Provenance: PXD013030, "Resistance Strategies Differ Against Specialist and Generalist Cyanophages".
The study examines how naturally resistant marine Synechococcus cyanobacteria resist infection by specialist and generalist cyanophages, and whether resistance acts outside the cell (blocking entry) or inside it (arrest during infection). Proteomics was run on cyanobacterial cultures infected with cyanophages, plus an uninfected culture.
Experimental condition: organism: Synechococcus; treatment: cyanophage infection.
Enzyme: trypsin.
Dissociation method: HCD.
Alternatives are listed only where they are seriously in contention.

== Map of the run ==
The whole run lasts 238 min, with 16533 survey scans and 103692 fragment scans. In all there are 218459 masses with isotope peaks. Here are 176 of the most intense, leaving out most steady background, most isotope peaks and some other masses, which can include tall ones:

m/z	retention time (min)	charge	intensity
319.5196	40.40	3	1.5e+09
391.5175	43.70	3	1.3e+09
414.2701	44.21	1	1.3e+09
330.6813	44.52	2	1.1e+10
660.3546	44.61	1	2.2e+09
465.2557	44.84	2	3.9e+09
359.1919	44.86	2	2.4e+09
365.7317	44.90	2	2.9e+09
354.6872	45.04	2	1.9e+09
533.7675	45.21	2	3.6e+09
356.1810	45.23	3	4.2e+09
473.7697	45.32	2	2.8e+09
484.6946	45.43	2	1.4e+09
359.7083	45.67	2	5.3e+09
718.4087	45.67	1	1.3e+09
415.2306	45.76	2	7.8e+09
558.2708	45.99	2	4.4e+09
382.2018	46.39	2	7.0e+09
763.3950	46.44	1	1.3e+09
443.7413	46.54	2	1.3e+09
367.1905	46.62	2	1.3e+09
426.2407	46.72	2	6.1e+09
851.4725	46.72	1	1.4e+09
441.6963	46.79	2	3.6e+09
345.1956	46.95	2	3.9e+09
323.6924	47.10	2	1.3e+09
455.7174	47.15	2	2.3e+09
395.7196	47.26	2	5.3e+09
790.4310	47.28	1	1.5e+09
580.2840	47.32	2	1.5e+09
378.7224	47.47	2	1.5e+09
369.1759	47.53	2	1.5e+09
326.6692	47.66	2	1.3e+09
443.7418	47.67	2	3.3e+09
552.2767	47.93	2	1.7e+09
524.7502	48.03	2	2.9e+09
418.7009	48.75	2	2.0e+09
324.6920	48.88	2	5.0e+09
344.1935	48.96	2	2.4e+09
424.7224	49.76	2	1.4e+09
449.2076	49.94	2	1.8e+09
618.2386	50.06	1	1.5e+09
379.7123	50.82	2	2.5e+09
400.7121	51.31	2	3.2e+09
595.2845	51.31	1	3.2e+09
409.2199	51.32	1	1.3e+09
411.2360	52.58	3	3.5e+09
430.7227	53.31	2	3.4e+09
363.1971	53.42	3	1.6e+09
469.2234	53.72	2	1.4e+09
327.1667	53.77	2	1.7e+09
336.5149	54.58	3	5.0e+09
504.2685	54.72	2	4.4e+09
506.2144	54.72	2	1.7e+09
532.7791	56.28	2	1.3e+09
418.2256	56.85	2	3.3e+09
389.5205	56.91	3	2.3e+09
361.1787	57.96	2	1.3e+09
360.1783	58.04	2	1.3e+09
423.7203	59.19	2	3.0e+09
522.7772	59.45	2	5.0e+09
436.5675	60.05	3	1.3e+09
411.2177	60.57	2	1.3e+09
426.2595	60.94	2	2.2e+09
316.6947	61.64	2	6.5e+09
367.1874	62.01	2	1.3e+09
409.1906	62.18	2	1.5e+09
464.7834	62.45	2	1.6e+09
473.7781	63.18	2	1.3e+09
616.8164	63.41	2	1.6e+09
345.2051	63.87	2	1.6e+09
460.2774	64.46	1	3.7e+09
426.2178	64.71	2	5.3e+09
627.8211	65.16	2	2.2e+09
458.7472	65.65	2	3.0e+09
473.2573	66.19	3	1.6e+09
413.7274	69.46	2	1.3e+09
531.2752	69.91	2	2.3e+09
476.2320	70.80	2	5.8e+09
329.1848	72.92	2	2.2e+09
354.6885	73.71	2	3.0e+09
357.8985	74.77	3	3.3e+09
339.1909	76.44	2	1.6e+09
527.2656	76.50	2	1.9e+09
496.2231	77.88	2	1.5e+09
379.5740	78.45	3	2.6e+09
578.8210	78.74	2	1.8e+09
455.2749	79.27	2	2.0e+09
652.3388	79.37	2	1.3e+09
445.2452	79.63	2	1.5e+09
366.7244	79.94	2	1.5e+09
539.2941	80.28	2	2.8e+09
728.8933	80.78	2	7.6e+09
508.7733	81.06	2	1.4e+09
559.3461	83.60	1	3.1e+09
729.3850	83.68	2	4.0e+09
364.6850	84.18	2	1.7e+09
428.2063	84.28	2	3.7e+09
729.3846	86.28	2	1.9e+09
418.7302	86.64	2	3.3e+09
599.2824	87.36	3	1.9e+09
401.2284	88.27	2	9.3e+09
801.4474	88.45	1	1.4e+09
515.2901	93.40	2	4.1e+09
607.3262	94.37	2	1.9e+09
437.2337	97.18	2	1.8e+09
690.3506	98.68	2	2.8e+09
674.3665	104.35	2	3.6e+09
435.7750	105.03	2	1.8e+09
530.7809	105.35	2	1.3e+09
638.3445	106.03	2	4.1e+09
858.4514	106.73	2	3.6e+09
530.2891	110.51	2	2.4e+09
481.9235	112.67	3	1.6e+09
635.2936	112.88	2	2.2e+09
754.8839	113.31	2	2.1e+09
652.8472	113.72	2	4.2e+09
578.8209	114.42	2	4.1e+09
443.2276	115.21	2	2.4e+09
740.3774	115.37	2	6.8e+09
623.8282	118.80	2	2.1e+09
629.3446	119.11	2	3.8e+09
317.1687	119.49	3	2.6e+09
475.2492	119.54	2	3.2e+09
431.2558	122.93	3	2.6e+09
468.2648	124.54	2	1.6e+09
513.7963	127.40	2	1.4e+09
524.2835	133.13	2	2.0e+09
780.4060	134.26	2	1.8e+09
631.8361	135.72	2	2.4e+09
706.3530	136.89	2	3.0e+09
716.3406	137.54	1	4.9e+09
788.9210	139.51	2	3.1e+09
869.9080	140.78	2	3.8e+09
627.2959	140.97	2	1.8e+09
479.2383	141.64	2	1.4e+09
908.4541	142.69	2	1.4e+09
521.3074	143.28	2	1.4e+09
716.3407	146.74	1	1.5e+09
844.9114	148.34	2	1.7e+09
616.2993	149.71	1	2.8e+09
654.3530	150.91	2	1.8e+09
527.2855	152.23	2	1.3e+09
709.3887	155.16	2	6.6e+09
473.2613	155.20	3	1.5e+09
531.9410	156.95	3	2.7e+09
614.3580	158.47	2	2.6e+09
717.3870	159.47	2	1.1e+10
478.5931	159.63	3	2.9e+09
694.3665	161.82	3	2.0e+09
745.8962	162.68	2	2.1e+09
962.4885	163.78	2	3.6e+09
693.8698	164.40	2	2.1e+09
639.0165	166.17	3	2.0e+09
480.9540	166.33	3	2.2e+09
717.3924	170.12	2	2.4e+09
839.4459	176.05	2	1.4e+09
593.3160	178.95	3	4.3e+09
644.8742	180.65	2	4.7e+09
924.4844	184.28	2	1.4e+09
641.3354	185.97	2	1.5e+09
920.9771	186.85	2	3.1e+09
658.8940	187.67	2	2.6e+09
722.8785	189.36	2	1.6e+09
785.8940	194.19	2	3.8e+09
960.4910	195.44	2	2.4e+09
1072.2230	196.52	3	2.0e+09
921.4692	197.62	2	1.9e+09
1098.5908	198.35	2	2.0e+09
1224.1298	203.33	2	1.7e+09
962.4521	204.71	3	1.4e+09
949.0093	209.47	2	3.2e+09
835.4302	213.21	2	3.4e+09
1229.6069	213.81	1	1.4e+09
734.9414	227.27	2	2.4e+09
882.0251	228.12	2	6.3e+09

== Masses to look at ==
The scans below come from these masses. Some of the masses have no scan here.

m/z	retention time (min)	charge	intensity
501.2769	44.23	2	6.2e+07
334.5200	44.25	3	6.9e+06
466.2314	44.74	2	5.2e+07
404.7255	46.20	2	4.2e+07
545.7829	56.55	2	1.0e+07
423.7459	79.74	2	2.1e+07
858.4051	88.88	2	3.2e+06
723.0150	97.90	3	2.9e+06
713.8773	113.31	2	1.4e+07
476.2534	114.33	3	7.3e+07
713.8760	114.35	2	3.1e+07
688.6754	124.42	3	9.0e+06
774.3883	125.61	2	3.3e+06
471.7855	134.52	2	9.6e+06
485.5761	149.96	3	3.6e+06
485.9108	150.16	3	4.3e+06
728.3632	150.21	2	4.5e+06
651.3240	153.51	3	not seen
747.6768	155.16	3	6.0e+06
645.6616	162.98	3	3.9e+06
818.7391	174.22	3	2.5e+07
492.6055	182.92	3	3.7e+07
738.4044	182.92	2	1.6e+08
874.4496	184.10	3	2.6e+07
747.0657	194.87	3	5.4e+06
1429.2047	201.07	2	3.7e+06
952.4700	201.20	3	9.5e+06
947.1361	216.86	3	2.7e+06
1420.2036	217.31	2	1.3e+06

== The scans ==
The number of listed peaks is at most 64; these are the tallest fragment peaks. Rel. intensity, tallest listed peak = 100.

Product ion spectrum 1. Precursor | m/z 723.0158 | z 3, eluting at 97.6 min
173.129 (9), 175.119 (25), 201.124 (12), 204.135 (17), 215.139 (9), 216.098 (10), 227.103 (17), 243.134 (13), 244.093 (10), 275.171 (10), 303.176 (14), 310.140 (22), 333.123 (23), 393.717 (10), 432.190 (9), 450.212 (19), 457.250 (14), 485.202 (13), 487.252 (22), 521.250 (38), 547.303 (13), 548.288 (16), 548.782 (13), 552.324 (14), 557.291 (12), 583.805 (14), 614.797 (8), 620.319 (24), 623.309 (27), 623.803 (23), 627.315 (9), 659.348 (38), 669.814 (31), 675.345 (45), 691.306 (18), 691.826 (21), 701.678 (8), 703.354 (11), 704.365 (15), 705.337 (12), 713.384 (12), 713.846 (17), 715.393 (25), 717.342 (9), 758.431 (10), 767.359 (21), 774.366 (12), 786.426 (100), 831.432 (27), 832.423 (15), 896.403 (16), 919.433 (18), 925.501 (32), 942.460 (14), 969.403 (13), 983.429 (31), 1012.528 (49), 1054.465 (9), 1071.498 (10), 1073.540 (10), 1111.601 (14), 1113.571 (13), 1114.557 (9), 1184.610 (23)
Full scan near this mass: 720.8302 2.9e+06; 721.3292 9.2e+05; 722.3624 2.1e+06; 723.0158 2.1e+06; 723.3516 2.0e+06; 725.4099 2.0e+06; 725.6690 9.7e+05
Peaks accounted for: y1 +R = 175.119, y2 +Q = 303.176, y3 +M[+15.9949] = 450.212, y4 +A = 521.250, y5 +V = 620.319, y6 +M[+15.9949] = 767.359, y7 +E = 896.403, y8 +S = 983.429, y9 +A = 1054.465, y12²⁺ +PET = 691.306, b5 = 552.324, b6 +Y = 715.393, b7 +A = 786.426, b7²⁺ = 393.717, b9 +PE = 1012.528, b10 +T = 1113.571, b10²⁺ = 557.291, b11 +A = 1184.610, b14²⁺ +SEM[+15.9949] = 774.366, y4-CH4SO = 457.250, y6-CH4SO = 703.354, y8-CH4SO = 919.433, b10-H2O²⁺ = 548.288, b10-NH3²⁺ = 548.782, b11-H2O²⁺ = 583.805, b12-H2O²⁺ = 627.315, a7 = 758.431, precursor-CH4SO³⁺ = 701.678, precursor-NH3³⁺ = 717.342, int PE = 227.103
Candidate peptides: {"RPQAVYAPETASEM[+15.9949]VAM[+15.9949]QR": 0.99}

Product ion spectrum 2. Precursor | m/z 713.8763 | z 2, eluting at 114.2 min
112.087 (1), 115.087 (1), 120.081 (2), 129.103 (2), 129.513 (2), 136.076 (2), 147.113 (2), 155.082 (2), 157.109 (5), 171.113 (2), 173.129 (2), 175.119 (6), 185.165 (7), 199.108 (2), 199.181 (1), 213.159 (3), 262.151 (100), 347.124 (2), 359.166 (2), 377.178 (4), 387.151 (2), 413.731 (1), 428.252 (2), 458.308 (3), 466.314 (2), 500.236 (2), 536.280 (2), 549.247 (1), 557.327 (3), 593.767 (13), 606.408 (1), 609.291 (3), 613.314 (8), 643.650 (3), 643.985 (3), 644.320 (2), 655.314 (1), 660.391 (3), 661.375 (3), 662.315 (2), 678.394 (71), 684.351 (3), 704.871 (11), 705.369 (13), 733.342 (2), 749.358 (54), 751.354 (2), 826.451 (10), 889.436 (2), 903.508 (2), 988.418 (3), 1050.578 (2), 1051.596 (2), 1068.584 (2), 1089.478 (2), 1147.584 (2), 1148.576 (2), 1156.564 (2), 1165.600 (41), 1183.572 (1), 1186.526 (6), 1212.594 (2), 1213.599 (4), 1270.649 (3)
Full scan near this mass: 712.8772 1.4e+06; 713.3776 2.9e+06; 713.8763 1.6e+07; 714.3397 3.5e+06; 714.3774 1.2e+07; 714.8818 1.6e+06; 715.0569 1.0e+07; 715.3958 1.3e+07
Peaks accounted for: y1 +R = 175.119, y2 +S = 262.151, y3 +N[+0.9840] = 377.178, y6 +PQF = 749.358, y11 = 1270.649, b4 = 466.314, b6 +PD = 678.394, b8 +PQ = 903.508, b9 +F = 1050.578, b10 +N[+0.9840] = 1165.600, y1-H2O = 157.109, y3-H2O = 359.166, y10-NH3 = 1156.564, b10-H2O = 1147.584, b10-NH3 = 1148.576, precursor-H2O²⁺ = 704.871, precursor-NH3²⁺ = 705.369, int VL-CO = 185.165, int VL = 213.159, imm R-NH3 = 112.087, imm F = 120.081
Candidate peptides: {"RPVLPDPQFN[+0.9840]SR": 0.99}

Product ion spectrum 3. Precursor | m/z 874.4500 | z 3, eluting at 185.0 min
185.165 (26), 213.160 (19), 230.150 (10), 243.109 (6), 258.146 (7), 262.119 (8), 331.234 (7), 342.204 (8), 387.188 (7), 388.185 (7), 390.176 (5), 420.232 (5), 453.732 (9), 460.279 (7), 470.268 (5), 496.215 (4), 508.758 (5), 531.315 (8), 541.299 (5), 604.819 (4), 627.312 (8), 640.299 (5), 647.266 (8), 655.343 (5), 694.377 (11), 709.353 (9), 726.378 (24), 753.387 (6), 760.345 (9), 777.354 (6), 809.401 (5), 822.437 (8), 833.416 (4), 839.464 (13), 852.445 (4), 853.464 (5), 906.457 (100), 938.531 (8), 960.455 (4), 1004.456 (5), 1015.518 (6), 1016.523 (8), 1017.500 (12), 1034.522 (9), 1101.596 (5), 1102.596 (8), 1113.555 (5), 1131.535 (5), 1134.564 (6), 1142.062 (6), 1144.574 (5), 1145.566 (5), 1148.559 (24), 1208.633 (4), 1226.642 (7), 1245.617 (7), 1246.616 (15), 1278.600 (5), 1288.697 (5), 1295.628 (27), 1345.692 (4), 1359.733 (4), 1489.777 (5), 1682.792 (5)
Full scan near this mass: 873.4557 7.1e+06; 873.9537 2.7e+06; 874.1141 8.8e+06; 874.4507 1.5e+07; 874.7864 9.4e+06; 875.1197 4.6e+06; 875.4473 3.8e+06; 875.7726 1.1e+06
Peaks accounted for: nothing assigned
Candidate peptides: none found
Several fragments fit a peptide of similar m/z: VIEAGANAIVSGSGVFNQPDYAEAIK/3 at m/z 874.11, with b2 = 213.160, y3 = 331.234, b3 = 342.204, y4 = 460.279, y5 = 531.315, b6 = 541.299, b7 = 655.343, y6 = 694.377, b8 = 726.378, y7 = 809.401, b9 = 839.464, y8 = 906.457, b10 = 938.531, y9 = 1034.522, y10 = 1148.559, b14 = 1226.642, y11 = 1295.628, y16 = 1682.792

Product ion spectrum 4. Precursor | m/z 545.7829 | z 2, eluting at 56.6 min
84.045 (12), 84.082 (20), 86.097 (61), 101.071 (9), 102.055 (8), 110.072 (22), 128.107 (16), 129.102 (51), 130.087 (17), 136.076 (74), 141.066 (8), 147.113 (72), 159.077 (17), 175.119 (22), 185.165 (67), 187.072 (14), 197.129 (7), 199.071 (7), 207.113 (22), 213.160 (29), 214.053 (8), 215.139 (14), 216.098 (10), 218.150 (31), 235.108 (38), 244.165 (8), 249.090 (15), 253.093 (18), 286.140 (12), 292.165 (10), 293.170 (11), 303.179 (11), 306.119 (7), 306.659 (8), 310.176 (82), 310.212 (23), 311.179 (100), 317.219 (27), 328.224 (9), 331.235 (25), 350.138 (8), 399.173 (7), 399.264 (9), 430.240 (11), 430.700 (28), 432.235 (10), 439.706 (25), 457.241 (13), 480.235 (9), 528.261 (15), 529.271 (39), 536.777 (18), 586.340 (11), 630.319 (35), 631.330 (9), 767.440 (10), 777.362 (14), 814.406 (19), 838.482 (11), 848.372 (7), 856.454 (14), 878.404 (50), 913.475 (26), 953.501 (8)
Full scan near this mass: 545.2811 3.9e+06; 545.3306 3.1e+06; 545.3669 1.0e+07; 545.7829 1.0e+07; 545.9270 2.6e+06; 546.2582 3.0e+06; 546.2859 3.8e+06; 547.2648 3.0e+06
Peaks accounted for: y1 +R = 175.119, y2 +Q = 303.179, y4 +PE = 529.271, y5 +T = 630.319, y6 +M[+15.9949] = 777.362, y7 +T = 878.404, y7²⁺ = 439.706, b2 +LV = 213.160, y5-H2O²⁺ = 306.659, y7-CH4SO = 814.406, y7-H2O²⁺ = 430.700, y8-CH4SO = 913.475, y8-H2O²⁺ = 480.235, a2 = 185.165, precursor-H2O²⁺ = 536.777, int TM[+15.9949]T = 350.138, imm E-H2O = 84.045, imm L/I = 86.097, imm Q = 101.071, imm E = 102.055
Candidate peptides: {"LVTM[+15.9949]TPEQR": 0.99}

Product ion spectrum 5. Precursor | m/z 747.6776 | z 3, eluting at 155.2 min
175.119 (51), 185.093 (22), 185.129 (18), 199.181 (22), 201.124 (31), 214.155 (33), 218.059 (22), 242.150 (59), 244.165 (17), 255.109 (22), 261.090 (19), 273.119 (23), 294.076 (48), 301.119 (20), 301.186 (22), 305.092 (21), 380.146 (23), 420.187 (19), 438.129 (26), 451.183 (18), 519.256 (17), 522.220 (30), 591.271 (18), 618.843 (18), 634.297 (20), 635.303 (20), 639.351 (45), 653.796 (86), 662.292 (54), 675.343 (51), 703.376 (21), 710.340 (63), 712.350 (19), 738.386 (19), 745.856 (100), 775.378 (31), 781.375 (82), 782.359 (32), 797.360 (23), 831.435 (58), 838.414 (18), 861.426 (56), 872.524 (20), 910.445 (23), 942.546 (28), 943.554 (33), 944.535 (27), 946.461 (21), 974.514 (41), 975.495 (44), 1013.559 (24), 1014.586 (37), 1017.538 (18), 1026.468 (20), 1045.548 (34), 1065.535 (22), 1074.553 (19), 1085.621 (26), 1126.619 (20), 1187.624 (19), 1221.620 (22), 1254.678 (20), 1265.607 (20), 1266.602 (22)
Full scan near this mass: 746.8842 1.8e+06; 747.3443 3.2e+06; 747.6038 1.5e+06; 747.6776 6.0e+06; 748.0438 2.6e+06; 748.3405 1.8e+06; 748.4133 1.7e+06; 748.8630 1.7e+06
Peaks accounted for: y2 +C[+57.0215]D = 294.076, y4 +SG = 438.129, b2 +IA = 185.129, b8 = 775.378, b13²⁺ = 653.796, b14²⁺ +L = 710.340, b15²⁺ +A = 745.856, b16²⁺ +A = 781.375, int QSG-H2O = 255.109, int QSG = 273.119, int SGC[+57.0215] = 305.092
Candidate peptides: {"IAHSAASHGVMEDLAALQSGC[+57.0215]D selected as M+1": 0.90}

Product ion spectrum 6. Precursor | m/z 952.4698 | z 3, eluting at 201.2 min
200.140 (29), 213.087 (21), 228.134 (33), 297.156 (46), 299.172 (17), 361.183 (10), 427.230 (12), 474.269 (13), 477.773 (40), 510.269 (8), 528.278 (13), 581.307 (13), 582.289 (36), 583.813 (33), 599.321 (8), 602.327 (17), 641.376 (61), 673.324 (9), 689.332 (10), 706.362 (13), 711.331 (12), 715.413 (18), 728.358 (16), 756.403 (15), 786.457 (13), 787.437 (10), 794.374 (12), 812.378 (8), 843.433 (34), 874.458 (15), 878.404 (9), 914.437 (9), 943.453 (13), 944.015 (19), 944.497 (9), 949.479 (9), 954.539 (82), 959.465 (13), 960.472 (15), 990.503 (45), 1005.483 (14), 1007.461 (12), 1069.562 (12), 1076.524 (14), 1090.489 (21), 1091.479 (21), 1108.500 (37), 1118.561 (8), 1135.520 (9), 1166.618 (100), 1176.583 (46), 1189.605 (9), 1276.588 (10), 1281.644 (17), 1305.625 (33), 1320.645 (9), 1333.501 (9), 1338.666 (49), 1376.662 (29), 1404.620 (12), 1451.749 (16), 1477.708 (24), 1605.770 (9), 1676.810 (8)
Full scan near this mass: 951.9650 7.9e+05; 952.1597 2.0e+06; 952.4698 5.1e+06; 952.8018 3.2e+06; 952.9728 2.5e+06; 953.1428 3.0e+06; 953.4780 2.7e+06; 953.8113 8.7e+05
Peaks accounted for: y3 +ADR = 361.183, y4 +L = 474.269, y5 +Q = 602.327, y6 +L = 715.413, y9 +PAA = 954.539, y9²⁺ = 477.773, y10 +D = 1069.562, y11 +P = 1166.618, y11²⁺ = 583.813, y12 +D = 1281.644, y13 +G = 1338.666, y14 +L = 1451.749, y17²⁺ +PAQ = 874.458, b6 = 706.362, b8 +GD = 878.404, b9 +E = 1007.461, b10 +T = 1108.500, b12 +PA = 1276.588, y13-H2O = 1320.645, b6-NH3 = 689.332, b9-CH4SO = 943.453, b10-H2O = 1090.489, b10-NH3 = 1091.479, int NL-CO = 200.140, int DP = 213.087, int NL = 228.134, int PAQ = 297.156, int QLG = 299.172, int PAQLGD = 582.289
Candidate peptides: {"FALM[+15.9949]NLGDETPAQLGDPDPAALQLADR": 0.99}

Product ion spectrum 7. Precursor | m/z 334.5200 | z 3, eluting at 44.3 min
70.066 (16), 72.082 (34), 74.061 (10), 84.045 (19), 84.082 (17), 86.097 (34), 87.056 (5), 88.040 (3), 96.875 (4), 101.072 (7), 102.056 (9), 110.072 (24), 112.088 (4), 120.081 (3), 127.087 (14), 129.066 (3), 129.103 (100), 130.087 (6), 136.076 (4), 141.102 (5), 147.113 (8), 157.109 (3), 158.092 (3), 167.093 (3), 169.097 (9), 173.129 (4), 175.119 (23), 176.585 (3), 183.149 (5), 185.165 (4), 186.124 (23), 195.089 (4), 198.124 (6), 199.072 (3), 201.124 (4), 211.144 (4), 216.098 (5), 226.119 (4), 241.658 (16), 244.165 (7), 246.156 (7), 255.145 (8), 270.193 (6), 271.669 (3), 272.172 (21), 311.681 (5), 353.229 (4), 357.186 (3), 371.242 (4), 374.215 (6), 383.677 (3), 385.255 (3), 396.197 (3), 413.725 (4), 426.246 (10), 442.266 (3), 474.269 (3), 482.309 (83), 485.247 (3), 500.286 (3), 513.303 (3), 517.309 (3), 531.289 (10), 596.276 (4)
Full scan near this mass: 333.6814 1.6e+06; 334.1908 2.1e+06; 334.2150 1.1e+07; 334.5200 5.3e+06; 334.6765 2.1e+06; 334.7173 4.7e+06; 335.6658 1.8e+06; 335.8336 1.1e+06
Peaks accounted for: y1 +R = 175.119, y2 +A = 246.156, y3 +Q = 374.215, b2 +RI = 270.193, b3 +T = 371.242, b3²⁺ = 186.124, b4 +E = 500.286, y1-H2O = 157.109, y1-NH3 = 158.092, y3-NH3 = 357.186, y4-NH3 = 485.247, b2-NH3²⁺ = 127.087, b3-H2O = 353.229, imm T = 74.061, imm E-H2O = 84.045, imm L/I = 86.097, imm Q = 101.072, imm E = 102.056, imm R-NH3 = 112.088
Candidate peptides: {"RITEQQAR": 0.90}

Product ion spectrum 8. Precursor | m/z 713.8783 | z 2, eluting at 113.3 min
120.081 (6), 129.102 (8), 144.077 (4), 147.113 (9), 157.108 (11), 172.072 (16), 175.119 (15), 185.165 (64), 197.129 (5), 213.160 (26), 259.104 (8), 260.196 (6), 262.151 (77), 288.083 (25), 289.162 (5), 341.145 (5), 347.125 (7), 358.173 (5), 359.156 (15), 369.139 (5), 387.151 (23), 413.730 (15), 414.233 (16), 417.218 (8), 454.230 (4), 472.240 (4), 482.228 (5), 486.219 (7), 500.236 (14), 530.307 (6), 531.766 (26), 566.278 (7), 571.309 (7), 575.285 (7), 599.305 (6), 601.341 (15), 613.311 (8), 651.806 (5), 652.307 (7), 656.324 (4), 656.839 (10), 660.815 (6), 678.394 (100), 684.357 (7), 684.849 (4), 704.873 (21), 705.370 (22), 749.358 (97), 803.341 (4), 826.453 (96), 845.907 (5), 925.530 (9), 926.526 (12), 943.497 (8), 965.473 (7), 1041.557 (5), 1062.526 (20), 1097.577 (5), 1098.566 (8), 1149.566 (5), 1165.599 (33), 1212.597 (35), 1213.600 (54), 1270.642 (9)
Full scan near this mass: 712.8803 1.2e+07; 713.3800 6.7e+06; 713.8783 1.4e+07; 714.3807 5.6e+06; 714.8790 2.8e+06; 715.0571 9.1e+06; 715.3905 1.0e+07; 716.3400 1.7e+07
The same precursor as scan 2. Shared peaks include that scan's b6, b10, y1, y2, y6 and y11.
Peaks accounted for: y1 +R = 175.119, y2 +S = 262.151, y5 +QFN[+0.9840] = 652.307, y6 +P = 749.358, y11 = 1270.642, b6 = 678.394, b10 = 1165.599, y1-H2O = 157.108, precursor-H2O²⁺ = 704.873, int DPQ = 341.145, imm F = 120.081, precursor-H2O²⁺+i = 705.370
Candidate peptides: {"RPVLPDPQFN[+0.9840]SR": 0.50, "none of these": 0.50}

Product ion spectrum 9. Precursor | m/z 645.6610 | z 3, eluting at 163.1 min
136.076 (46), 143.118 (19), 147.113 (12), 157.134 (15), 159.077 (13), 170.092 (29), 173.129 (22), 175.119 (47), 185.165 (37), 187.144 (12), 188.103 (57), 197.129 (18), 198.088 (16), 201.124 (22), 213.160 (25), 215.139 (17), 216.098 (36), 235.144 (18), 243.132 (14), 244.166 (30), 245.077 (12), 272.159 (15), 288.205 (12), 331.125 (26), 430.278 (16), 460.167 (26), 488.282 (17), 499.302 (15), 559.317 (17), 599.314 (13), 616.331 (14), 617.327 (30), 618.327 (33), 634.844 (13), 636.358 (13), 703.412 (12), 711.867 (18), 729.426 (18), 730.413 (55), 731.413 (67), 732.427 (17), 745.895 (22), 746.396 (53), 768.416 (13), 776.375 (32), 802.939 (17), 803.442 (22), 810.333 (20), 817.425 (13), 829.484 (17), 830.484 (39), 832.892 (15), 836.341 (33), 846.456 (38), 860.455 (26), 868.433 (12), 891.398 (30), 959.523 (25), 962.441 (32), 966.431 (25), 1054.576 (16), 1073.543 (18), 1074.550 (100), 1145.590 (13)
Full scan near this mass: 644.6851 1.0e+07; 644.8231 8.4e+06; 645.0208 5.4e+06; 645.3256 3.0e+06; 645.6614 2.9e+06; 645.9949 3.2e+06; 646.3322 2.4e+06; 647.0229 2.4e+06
Peaks accounted for: y1 +R = 175.119, y2 +L = 288.205, y4 +AA = 430.278, y5 +E = 559.317, y7 +GC[+57.0215] = 776.375, y8 +D = 891.398, y9 +A = 962.441, b6 = 616.331, b7 +L = 729.426, b8 +M = 860.455, b6-NH3 = 599.314
Candidate peptides: {"SKETGILMLADGC[+57.0215]EAALR": 0.99}

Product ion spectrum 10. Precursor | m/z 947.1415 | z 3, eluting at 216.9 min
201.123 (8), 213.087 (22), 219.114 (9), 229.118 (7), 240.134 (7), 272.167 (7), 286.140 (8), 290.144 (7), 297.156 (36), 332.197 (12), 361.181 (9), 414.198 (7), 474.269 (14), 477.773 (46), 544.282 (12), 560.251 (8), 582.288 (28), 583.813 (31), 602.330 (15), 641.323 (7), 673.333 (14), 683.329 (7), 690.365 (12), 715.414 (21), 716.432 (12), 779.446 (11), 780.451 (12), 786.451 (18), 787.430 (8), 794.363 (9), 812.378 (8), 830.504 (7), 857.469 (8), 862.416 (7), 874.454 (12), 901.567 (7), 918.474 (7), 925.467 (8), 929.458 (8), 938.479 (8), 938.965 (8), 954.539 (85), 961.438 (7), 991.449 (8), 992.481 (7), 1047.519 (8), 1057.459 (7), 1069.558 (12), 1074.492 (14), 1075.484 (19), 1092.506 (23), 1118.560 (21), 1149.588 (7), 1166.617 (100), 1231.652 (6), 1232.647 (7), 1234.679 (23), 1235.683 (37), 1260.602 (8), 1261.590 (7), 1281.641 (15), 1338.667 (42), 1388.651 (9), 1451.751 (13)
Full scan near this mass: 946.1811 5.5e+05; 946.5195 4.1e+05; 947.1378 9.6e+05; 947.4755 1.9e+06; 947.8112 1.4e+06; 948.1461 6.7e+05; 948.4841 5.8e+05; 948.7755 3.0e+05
Relative to scan 6, this peptide measures about 15.98 Da lighter. Recurring here: scan 6's y9²⁺, y10, y11, y11²⁺, y12, y13, y14 and y17²⁺. Moved by the same mass: that scan's b6 to 690.365, b8 to 862.416, b10 to 1092.506, b12 to 1260.602.
Peaks accounted for: y2 +DR = 290.144, y3 +A = 361.181, y4 +L = 474.269, y5 +Q = 602.330, y6 +L = 715.414, y7 +A = 786.451, y9 +PA = 954.539, y9²⁺ = 477.773, y10 +D = 1069.558, y11 +P = 1166.617, y11²⁺ = 583.813, y12 +D = 1281.641, y12²⁺ = 641.323, y13 +G = 1338.667, y14 +L = 1451.751, y17²⁺ +PAQ = 874.454, b2 +FA = 219.114, b3 +L = 332.197, b6 +MNL = 690.365, b8 +GD = 862.416, b9 +E = 991.449, b10 +T = 1092.506, b12 +PA = 1260.602, b13 +Q = 1388.651, y11-NH3 = 1149.588, b5-NH3 = 560.251, b6-NH3 = 673.333, b10-H2O = 1074.492, b10-NH3 = 1075.484, int DP = 213.087, int PAA = 240.134, int LGD = 286.140, int PAQ = 297.156, int QLGD = 414.198, int PAQLGD = 582.288
Candidate peptides: {"FALMNLGDETPAQLGDPDPAALQLADR": 0.99}

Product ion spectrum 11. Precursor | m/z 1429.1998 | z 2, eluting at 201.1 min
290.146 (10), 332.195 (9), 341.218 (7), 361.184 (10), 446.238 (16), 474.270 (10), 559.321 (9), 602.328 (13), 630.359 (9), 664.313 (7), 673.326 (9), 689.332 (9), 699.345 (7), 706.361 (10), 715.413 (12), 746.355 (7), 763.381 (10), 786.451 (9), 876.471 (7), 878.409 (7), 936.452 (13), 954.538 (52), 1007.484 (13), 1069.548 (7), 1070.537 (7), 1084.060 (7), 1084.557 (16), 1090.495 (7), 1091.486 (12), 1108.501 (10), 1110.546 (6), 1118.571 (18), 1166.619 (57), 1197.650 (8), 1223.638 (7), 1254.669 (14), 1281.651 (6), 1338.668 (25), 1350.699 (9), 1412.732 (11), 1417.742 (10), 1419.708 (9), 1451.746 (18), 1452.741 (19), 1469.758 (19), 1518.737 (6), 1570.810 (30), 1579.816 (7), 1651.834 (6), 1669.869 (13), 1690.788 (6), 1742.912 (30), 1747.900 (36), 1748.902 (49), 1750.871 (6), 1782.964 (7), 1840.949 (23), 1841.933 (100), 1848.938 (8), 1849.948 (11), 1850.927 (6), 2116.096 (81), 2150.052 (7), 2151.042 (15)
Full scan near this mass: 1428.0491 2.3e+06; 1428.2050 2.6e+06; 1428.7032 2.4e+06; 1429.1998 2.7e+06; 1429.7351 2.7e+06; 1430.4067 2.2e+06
Peaks accounted for: y2 +DR = 290.146, y3 +A = 361.184, y4 +L = 474.270, y5 +Q = 602.328, y6 +L = 715.413, y7 +A = 786.451, y9 +PA = 954.538, y11 +PD = 1166.619, y12 +D = 1281.651, y13 +G = 1338.668, y14 +L = 1451.746, y15 +Q = 1579.816, y17 +PA = 1747.900, y18 +T = 1848.938, y21 +GDE = 2150.052, b3 +FAL = 332.195, b6 +M[+15.9949]NL = 706.361, b7 +G = 763.381, b8 +D = 878.409, b10 +ET = 1108.501, b6-NH3 = 689.332, b7-NH3 = 746.355, b10-H2O = 1090.495, b10-NH3 = 1091.486, precursor-NH3²⁺ = 1419.708, y14+i = 1452.741, y17+i = 1748.902, y18+i = 1849.948, y21+i = 2151.042
Candidate peptides: {"FALM[+15.9949]NLGDETPAQLGDPDPAALQLADR selected as M+2": 0.95}

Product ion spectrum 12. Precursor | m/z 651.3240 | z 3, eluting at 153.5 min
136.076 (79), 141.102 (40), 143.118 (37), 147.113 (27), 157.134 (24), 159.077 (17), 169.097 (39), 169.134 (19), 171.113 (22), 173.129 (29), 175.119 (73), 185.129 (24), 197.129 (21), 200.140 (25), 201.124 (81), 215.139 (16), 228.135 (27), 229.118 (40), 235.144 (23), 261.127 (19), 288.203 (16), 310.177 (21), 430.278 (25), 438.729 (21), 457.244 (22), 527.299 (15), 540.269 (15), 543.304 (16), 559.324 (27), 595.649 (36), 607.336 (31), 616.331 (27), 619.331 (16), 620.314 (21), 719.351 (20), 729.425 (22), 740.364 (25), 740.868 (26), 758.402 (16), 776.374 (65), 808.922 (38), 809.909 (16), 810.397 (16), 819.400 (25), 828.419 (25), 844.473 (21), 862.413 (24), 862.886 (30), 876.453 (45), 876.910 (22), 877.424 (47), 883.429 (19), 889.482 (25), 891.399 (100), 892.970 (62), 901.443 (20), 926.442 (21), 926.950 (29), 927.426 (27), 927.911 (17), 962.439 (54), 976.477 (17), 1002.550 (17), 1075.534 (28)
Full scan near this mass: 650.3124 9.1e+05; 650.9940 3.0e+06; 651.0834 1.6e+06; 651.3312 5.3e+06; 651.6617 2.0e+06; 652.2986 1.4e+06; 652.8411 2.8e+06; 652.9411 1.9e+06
Peaks accounted for: y1 +R = 175.119, y2 +L = 288.203, y4 +AA = 430.278, y5 +E = 559.324, y6 +C[+57.0215] = 719.351, y7 +G = 776.374, y8 +D = 891.399, y9 +A = 962.439, b6 = 616.331, b8 +LM[+15.9949] = 876.453, b8²⁺ = 438.729
Candidate peptides: {"SKETGILM[+15.9949]LADGC[+57.0215]EAALR selected as M+1": 0.90}

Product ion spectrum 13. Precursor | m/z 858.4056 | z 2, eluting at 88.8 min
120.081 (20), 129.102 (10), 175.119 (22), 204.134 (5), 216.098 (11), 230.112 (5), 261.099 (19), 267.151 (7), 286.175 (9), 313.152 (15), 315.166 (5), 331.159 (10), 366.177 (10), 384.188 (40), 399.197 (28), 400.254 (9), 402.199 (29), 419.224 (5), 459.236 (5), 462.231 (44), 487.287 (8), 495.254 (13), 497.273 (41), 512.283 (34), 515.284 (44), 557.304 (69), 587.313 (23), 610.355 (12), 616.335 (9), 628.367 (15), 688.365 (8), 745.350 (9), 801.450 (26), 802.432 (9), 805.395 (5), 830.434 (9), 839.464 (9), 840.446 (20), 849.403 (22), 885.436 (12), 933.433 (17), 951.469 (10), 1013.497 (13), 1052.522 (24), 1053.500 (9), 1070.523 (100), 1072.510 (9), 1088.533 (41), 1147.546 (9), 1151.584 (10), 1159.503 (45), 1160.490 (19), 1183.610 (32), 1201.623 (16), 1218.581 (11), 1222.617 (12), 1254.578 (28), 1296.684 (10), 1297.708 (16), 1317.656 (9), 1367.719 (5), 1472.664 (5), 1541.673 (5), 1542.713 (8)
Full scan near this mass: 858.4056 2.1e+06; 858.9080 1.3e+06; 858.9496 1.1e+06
Peaks accounted for: y1 +R = 175.119, y4 +SAE = 462.231, y11 = 1159.503, y14 +VVD = 1472.664, b5 = 557.304, b12 = 1254.578, b15 +SAE = 1541.673, precursor-H2O²⁺ = 849.403
Candidate peptides: {"SRVVDAGYAGYDSAER": 0.65, "none of these": 0.35}

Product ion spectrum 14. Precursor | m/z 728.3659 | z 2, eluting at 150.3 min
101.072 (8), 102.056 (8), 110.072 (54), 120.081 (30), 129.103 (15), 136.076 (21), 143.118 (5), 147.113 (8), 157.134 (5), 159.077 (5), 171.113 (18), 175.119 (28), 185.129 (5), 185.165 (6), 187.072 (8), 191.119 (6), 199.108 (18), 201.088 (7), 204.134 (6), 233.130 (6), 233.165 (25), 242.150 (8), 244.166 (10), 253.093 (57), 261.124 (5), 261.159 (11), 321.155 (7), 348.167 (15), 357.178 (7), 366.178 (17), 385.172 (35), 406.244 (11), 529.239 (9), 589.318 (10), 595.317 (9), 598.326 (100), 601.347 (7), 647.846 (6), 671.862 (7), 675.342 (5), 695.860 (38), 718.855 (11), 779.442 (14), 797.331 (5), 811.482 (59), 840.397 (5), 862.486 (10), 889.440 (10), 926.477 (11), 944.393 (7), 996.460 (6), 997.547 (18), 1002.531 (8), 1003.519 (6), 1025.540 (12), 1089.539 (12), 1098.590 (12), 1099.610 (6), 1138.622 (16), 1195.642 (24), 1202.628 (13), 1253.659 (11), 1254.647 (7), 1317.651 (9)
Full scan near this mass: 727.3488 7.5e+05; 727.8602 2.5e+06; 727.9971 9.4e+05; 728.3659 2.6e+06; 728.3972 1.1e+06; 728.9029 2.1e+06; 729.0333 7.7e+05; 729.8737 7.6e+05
Peaks accounted for: y1 +R = 175.119, y5 = 595.317, y7 +AL = 779.442, y8 +M[+15.9949] = 926.477, y9 +Y = 1089.539, y10 +L = 1202.628, y11 +D = 1317.651, b2 +HD = 253.093, b3 +L = 366.178, b4 +Y = 529.239, y9-CH4SO = 1025.540, y10-CH4SO = 1138.622, y11-CH4SO = 1253.659, b3-H2O = 348.167, precursor-CH4SO²⁺ = 695.860, precursor-H2O²⁺ = 718.855, imm H = 110.072, imm Y = 136.076
Candidate peptides: {"HDLYM[+15.9949]ALSYAVR selected as M+1": 0.90}

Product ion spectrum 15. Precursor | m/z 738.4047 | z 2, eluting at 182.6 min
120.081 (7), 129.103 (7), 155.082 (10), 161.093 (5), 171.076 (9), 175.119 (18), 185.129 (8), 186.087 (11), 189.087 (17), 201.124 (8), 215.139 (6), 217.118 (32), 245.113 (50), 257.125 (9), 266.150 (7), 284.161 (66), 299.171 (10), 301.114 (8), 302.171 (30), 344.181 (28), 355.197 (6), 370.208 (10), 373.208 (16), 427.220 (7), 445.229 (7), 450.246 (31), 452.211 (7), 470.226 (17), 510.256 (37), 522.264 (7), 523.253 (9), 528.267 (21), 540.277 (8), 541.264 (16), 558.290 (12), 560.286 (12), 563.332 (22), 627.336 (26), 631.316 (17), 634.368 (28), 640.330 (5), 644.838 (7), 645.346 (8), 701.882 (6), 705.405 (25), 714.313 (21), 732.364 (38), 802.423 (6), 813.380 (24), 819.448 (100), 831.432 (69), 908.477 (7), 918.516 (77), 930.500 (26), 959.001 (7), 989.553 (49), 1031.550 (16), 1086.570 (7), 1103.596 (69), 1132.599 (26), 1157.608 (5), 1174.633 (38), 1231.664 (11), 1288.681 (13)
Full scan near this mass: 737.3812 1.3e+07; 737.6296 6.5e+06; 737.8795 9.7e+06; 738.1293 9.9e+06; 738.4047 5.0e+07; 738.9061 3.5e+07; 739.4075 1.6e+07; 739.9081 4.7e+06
Peaks accounted for: y1 +R = 175.119, y3 +FQ = 450.246, y4 +L = 563.332, y5 +A = 634.368, y6 +A = 705.405, y7 +N = 819.448, y8 +V = 918.516, y9 +A = 989.553, y10 +N = 1103.596, y11 +A = 1174.633, b2 +ST = 189.087, b3 +L = 302.171, b4 +A = 373.208, b6 +NA = 558.290, y7-NH3 = 802.423, y10-NH3 = 1086.570, y11-NH3 = 1157.608, b2-H2O = 171.076, b3-H2O = 284.161, b4-H2O = 355.197, b5-NH3 = 470.226, b6-H2O = 540.277, b6-NH3 = 541.264, b7-NH3 = 640.330, a2 = 161.093, int LA = 185.129, int AN = 186.087, int TL = 215.139, int ANA = 257.125, int LAN = 299.171, int LANA = 370.208, imm F = 120.081
Candidate peptides: {"STLANAVNAALFQR": 0.99}

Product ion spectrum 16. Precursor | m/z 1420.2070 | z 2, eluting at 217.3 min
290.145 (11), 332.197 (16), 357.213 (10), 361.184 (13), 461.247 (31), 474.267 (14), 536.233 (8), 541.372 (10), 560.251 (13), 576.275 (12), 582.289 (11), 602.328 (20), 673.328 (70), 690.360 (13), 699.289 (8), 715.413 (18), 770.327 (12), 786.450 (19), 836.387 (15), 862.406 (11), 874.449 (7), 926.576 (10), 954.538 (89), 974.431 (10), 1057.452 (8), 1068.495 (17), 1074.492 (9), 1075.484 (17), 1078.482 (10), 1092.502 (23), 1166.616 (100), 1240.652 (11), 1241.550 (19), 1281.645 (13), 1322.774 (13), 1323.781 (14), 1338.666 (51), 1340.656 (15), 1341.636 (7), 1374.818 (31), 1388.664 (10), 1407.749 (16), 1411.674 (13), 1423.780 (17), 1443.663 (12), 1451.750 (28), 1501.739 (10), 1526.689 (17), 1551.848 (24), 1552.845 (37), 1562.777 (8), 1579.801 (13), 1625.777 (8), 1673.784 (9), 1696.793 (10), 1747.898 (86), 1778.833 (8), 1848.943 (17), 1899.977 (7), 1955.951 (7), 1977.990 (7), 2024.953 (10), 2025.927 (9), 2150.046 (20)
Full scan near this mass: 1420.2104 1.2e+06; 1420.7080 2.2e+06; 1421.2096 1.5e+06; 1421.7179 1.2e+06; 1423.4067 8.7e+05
Same neutral mass as scan 10, at another charge and at about the same time. Recurring here: scan 10's y6, y7, y9, y11, y12, y13, y14 and y17²⁺.
Peaks accounted for: y2 +DR = 290.145, y3 +A = 361.184, y4 +L = 474.267, y5 +Q = 602.328, y6 +L = 715.413, y7 +A = 786.450, y9 +PA = 954.538, y11 +PD = 1166.616, y12 +D = 1281.645, y13 +G = 1338.666, y14 +L = 1451.750, y15 +Q = 1579.801, y17 +PA = 1747.898, y17²⁺ = 874.449, y18 +T = 1848.943, y19 +E = 1977.990, y21 +GD = 2150.046, b3 +FAL = 332.197, b6 +MNL = 690.360, b8 +GD = 862.406, b10 +ET = 1092.502, b13 +PAQ = 1388.664, b14 +L = 1501.739, b16 +GD = 1673.784, y15-NH3 = 1562.777, b5-NH3 = 560.251, b9-NH3 = 974.431, b10-H2O = 1074.492, b10-NH3 = 1075.484, precursor-NH3²⁺ = 1411.674, int PAQLGD = 582.289
Candidate peptides: {"FALMNLGDETPAQLGDPDPAALQLADR": 0.99}

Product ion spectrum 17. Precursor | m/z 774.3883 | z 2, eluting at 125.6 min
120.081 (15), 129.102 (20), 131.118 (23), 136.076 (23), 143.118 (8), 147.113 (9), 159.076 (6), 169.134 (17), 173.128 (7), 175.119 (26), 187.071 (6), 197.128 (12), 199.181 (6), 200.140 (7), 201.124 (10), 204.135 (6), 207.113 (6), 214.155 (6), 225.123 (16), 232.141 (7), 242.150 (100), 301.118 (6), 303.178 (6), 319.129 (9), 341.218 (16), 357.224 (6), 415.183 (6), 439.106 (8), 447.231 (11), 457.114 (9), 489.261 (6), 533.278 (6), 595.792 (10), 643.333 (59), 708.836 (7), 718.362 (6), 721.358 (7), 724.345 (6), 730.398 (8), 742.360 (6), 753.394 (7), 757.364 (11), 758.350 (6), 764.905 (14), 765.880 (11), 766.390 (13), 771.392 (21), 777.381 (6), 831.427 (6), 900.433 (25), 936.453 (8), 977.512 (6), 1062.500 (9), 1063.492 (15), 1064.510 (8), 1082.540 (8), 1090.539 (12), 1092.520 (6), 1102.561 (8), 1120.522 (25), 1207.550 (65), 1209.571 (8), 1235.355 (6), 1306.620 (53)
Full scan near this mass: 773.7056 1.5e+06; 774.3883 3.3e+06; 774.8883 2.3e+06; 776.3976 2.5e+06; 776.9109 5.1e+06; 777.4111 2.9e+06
Peaks accounted for: y1 +R = 175.119, y2 +Q = 303.178, y3 +W = 489.261, y5 +PG = 643.333, y6 +Q = 771.392, y7 +E = 900.433, y8 +Y = 1063.492, y9 +G = 1120.522, y10 +S = 1207.550, y11 +V = 1306.620, b2 +LQ = 242.150, b3 +V = 341.218, b7 = 777.381, y12-H2O²⁺ = 708.836, b2-NH3 = 225.123, a2 = 214.155, imm Y = 136.076
Candidate peptides: {"LQVSGYEQPGWQR": 0.99}

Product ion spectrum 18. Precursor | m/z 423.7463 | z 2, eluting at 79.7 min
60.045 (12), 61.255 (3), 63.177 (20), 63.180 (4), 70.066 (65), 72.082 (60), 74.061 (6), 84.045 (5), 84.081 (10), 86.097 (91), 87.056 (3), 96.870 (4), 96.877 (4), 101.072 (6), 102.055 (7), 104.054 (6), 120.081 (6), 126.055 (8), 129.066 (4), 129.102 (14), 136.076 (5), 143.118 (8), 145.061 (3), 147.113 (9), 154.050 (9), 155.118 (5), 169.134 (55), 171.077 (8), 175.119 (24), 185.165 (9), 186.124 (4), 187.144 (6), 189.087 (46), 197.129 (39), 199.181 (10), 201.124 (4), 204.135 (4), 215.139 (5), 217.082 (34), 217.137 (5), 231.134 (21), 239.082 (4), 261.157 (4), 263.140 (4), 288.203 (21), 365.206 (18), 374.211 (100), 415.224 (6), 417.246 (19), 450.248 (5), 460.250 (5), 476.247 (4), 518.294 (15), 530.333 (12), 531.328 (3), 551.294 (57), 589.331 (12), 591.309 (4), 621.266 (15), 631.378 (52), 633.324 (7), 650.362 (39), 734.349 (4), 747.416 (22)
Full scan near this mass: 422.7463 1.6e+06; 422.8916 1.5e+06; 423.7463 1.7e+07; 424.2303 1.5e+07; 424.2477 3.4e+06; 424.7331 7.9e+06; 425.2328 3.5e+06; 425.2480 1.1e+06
Peaks accounted for: y1 +R = 175.119, y3 +QF = 450.248, y4 +T = 551.294, y5 +V = 650.362, y6 +P = 747.416, y6²⁺ = 374.211, b2 +VP = 197.129, y6-H2O²⁺ = 365.206, a2 = 169.134, int VT = 201.124, imm P = 70.066, imm V = 72.082, imm T = 74.061, imm Q-NH3 = 84.045, imm Q = 101.072, imm F = 120.081
Candidate peptides: {"VPVTQFR": 0.98}

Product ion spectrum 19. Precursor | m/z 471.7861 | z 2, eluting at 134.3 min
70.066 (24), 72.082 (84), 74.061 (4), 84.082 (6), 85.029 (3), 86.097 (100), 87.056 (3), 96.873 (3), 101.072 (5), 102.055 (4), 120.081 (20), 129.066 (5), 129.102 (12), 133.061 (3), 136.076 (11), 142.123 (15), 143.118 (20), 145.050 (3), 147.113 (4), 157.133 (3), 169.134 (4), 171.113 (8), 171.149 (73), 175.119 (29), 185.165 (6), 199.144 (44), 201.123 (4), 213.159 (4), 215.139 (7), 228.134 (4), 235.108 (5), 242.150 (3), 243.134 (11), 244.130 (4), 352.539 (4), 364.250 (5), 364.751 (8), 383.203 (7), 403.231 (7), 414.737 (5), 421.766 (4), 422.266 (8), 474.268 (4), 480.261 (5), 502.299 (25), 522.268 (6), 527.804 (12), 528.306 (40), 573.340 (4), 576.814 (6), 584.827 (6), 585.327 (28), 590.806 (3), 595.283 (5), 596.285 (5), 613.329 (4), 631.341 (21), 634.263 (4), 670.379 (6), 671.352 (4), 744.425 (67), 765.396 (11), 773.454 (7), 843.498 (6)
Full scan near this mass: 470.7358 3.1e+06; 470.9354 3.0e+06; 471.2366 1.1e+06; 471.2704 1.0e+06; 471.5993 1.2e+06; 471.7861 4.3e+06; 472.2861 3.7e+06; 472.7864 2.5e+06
Peaks accounted for: y1 +R = 175.119, y3 +LD = 403.231, y4 +V = 502.299, y5 +E = 631.341, y6 +L = 744.425, y7 +V = 843.498, b2 +VV = 199.144, y5-H2O = 613.329, a2 = 171.149, int VL-CO = 185.165, int VL = 213.159, int LE-CO = 215.139, int LE = 243.134, imm V = 72.082, imm L/I = 86.097, imm E = 102.055
Candidate peptides: {"VVLEVLDR": 0.99}

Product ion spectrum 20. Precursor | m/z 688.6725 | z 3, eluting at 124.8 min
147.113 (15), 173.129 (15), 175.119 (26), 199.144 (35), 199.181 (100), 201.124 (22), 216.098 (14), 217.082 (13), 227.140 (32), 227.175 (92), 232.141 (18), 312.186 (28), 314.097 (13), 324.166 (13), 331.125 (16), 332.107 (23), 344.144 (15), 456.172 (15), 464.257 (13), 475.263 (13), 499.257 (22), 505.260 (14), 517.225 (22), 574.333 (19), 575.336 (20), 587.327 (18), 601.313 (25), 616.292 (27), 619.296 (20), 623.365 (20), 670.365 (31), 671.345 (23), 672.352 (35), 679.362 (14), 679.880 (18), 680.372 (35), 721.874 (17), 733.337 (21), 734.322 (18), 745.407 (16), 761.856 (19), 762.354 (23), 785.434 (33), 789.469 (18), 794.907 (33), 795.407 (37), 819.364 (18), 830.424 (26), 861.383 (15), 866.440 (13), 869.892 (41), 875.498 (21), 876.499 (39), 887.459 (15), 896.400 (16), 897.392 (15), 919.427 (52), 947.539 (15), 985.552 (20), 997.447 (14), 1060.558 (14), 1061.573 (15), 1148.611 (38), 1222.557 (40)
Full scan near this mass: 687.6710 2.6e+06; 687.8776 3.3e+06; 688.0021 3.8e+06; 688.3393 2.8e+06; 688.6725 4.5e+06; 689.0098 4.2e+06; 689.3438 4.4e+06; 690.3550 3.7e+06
Peaks accounted for: y1 +R = 175.119, y2 +G = 232.141, y5 +NWS = 619.296, y6 +N = 733.337, y7 +Y = 896.400, y8 +T = 997.447, y10 +PQ = 1222.557, y13²⁺ +GKD = 761.856, y14²⁺ +D = 819.364, y15²⁺ +T = 869.892, y16²⁺ +V = 919.427, b2 +LL = 227.175, y15-NH3²⁺ = 861.383, a2 = 199.181, y13²⁺+i = 762.354
Candidate peptides: {"LLVTDGKDPQTYNNWSGR": 0.90}

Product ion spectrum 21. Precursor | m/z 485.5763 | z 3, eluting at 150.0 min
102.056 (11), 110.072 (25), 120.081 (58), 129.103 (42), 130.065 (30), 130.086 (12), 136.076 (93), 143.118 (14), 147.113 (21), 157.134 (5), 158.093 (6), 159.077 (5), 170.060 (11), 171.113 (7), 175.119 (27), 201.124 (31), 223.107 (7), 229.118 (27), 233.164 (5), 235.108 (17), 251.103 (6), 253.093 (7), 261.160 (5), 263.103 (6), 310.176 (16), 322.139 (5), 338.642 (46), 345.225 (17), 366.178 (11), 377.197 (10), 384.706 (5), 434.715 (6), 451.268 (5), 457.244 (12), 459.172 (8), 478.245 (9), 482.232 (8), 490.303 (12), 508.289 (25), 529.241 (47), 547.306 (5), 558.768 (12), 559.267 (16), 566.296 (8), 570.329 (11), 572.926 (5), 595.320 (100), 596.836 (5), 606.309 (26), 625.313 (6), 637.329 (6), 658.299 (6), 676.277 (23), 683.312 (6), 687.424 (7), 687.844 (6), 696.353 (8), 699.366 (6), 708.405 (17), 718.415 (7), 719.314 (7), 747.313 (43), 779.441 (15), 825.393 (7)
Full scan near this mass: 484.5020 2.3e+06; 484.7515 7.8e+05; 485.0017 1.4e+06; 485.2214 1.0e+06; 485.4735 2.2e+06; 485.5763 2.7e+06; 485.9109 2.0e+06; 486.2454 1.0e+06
Peaks accounted for: y1 +R = 175.119, y3 +AV = 345.225, y4 +Y = 508.289, y5 +S = 595.320, y6 +L = 708.405, y7 +A = 779.441, b2 +HD = 253.093, b3 +L = 366.178, b4 +Y = 529.241, b5 +M[+15.9949] = 676.277, b5²⁺ = 338.642, b6 +A = 747.313, y1-NH3 = 158.093, b6-CH4SO = 683.312, a6 = 719.314, int AV-CO = 143.118, int AV = 171.113, int LS = 201.124, int SY-CO = 223.107, int DL = 229.118, int YA = 235.108, int SY = 251.103, int SYA = 322.139, imm H = 110.072, imm Y = 136.076
Candidate peptides: {"HDLYM[+15.9949]ALSYAVR": 0.99}
Probably mixed in: KLTFLDTPGHEAFTAMR/4 at m/z 484.50, with y3 = 377.197, y4 = 478.245, b4 = 490.303, y5 = 625.313, y6 = 696.353, b6 = 718.415, y7 = 825.393

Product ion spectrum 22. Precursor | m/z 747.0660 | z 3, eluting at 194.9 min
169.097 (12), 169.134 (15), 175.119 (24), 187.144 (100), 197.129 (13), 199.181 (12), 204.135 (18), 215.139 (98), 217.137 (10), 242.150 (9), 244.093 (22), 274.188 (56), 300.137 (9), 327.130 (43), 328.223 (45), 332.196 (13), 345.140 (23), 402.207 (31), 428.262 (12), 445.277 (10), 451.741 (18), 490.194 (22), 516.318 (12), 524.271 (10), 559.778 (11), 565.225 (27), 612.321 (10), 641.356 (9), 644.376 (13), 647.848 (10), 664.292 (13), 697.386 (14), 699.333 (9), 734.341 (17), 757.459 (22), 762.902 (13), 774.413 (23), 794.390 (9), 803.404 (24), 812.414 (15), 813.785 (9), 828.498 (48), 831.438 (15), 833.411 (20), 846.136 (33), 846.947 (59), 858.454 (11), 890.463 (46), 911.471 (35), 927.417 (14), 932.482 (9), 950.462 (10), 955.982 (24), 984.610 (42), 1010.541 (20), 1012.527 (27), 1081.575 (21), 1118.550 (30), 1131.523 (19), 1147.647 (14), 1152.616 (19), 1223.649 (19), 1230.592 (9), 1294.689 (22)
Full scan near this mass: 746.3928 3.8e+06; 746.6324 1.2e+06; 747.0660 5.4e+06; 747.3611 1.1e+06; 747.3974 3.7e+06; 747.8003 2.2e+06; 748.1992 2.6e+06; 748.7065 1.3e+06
Peaks accounted for: y1 +R = 175.119, y2 +V = 274.188, y7 = 774.413, y8 +H = 911.471, y9 +V = 1010.541, y10 +A = 1081.575, y11 +A = 1152.616, y12 +A = 1223.649, y13 +A = 1294.689, y13²⁺ = 647.848, y14²⁺ +V = 697.386, y15²⁺ +M = 762.902, y17²⁺ +PA = 846.947, y18²⁺ +S = 890.463, y19²⁺ +M = 955.982, y20²⁺ +L = 1012.527, b2 +TL = 215.139, b3 +L = 328.223, b2-H2O = 197.129, a2 = 187.144, int PA = 169.097, int VAA = 242.150, int PAM = 300.137
Candidate peptides: {"TLLMSPAMVAAAAVHGQVTDVR selected as M+1": 0.99}

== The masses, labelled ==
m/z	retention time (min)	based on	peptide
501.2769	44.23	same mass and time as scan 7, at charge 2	RITEQQAR
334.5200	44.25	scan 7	RITEQQAR
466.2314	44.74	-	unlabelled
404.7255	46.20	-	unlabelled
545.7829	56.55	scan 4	LVTM[+15.9949]TPEQR
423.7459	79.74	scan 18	VPVTQFR
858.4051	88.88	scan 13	SRVVDAGYAGYDSAER (uncertain)
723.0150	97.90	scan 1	RPQAVYAPETASEM[+15.9949]VAM[+15.9949]QR
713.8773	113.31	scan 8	RPVLPDPQFN[+0.9840]SR (uncertain)
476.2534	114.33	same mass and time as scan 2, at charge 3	RPVLPDPQFN[+0.9840]SR
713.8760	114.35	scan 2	RPVLPDPQFN[+0.9840]SR
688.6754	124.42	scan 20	LLVTDGKDPQTYNNWSGR
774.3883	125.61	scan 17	LQVSGYEQPGWQR
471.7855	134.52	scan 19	VVLEVLDR
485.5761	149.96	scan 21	HDLYM[+15.9949]ALSYAVR
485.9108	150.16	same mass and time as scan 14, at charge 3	HDLYM[+15.9949]ALSYAVR selected as M+1
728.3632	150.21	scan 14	HDLYM[+15.9949]ALSYAVR selected as M+1
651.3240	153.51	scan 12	SKETGILM[+15.9949]LADGC[+57.0215]EAALR selected as M+1
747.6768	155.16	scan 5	IAHSAASHGVMEDLAALQSGC[+57.0215]D selected as M+1
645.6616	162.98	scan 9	SKETGILMLADGC[+57.0215]EAALR
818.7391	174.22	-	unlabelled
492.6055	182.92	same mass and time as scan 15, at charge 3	STLANAVNAALFQR
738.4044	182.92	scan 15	STLANAVNAALFQR
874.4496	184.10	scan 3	unlabelled
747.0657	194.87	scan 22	TLLMSPAMVAAAAVHGQVTDVR selected as M+1
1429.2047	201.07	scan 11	FALM[+15.9949]NLGDETPAQLGDPDPAALQLADR selected as M+2
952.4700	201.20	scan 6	FALM[+15.9949]NLGDETPAQLGDPDPAALQLADR
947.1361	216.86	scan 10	FALMNLGDETPAQLGDPDPAALQLADR
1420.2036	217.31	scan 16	FALMNLGDETPAQLGDPDPAALQLADR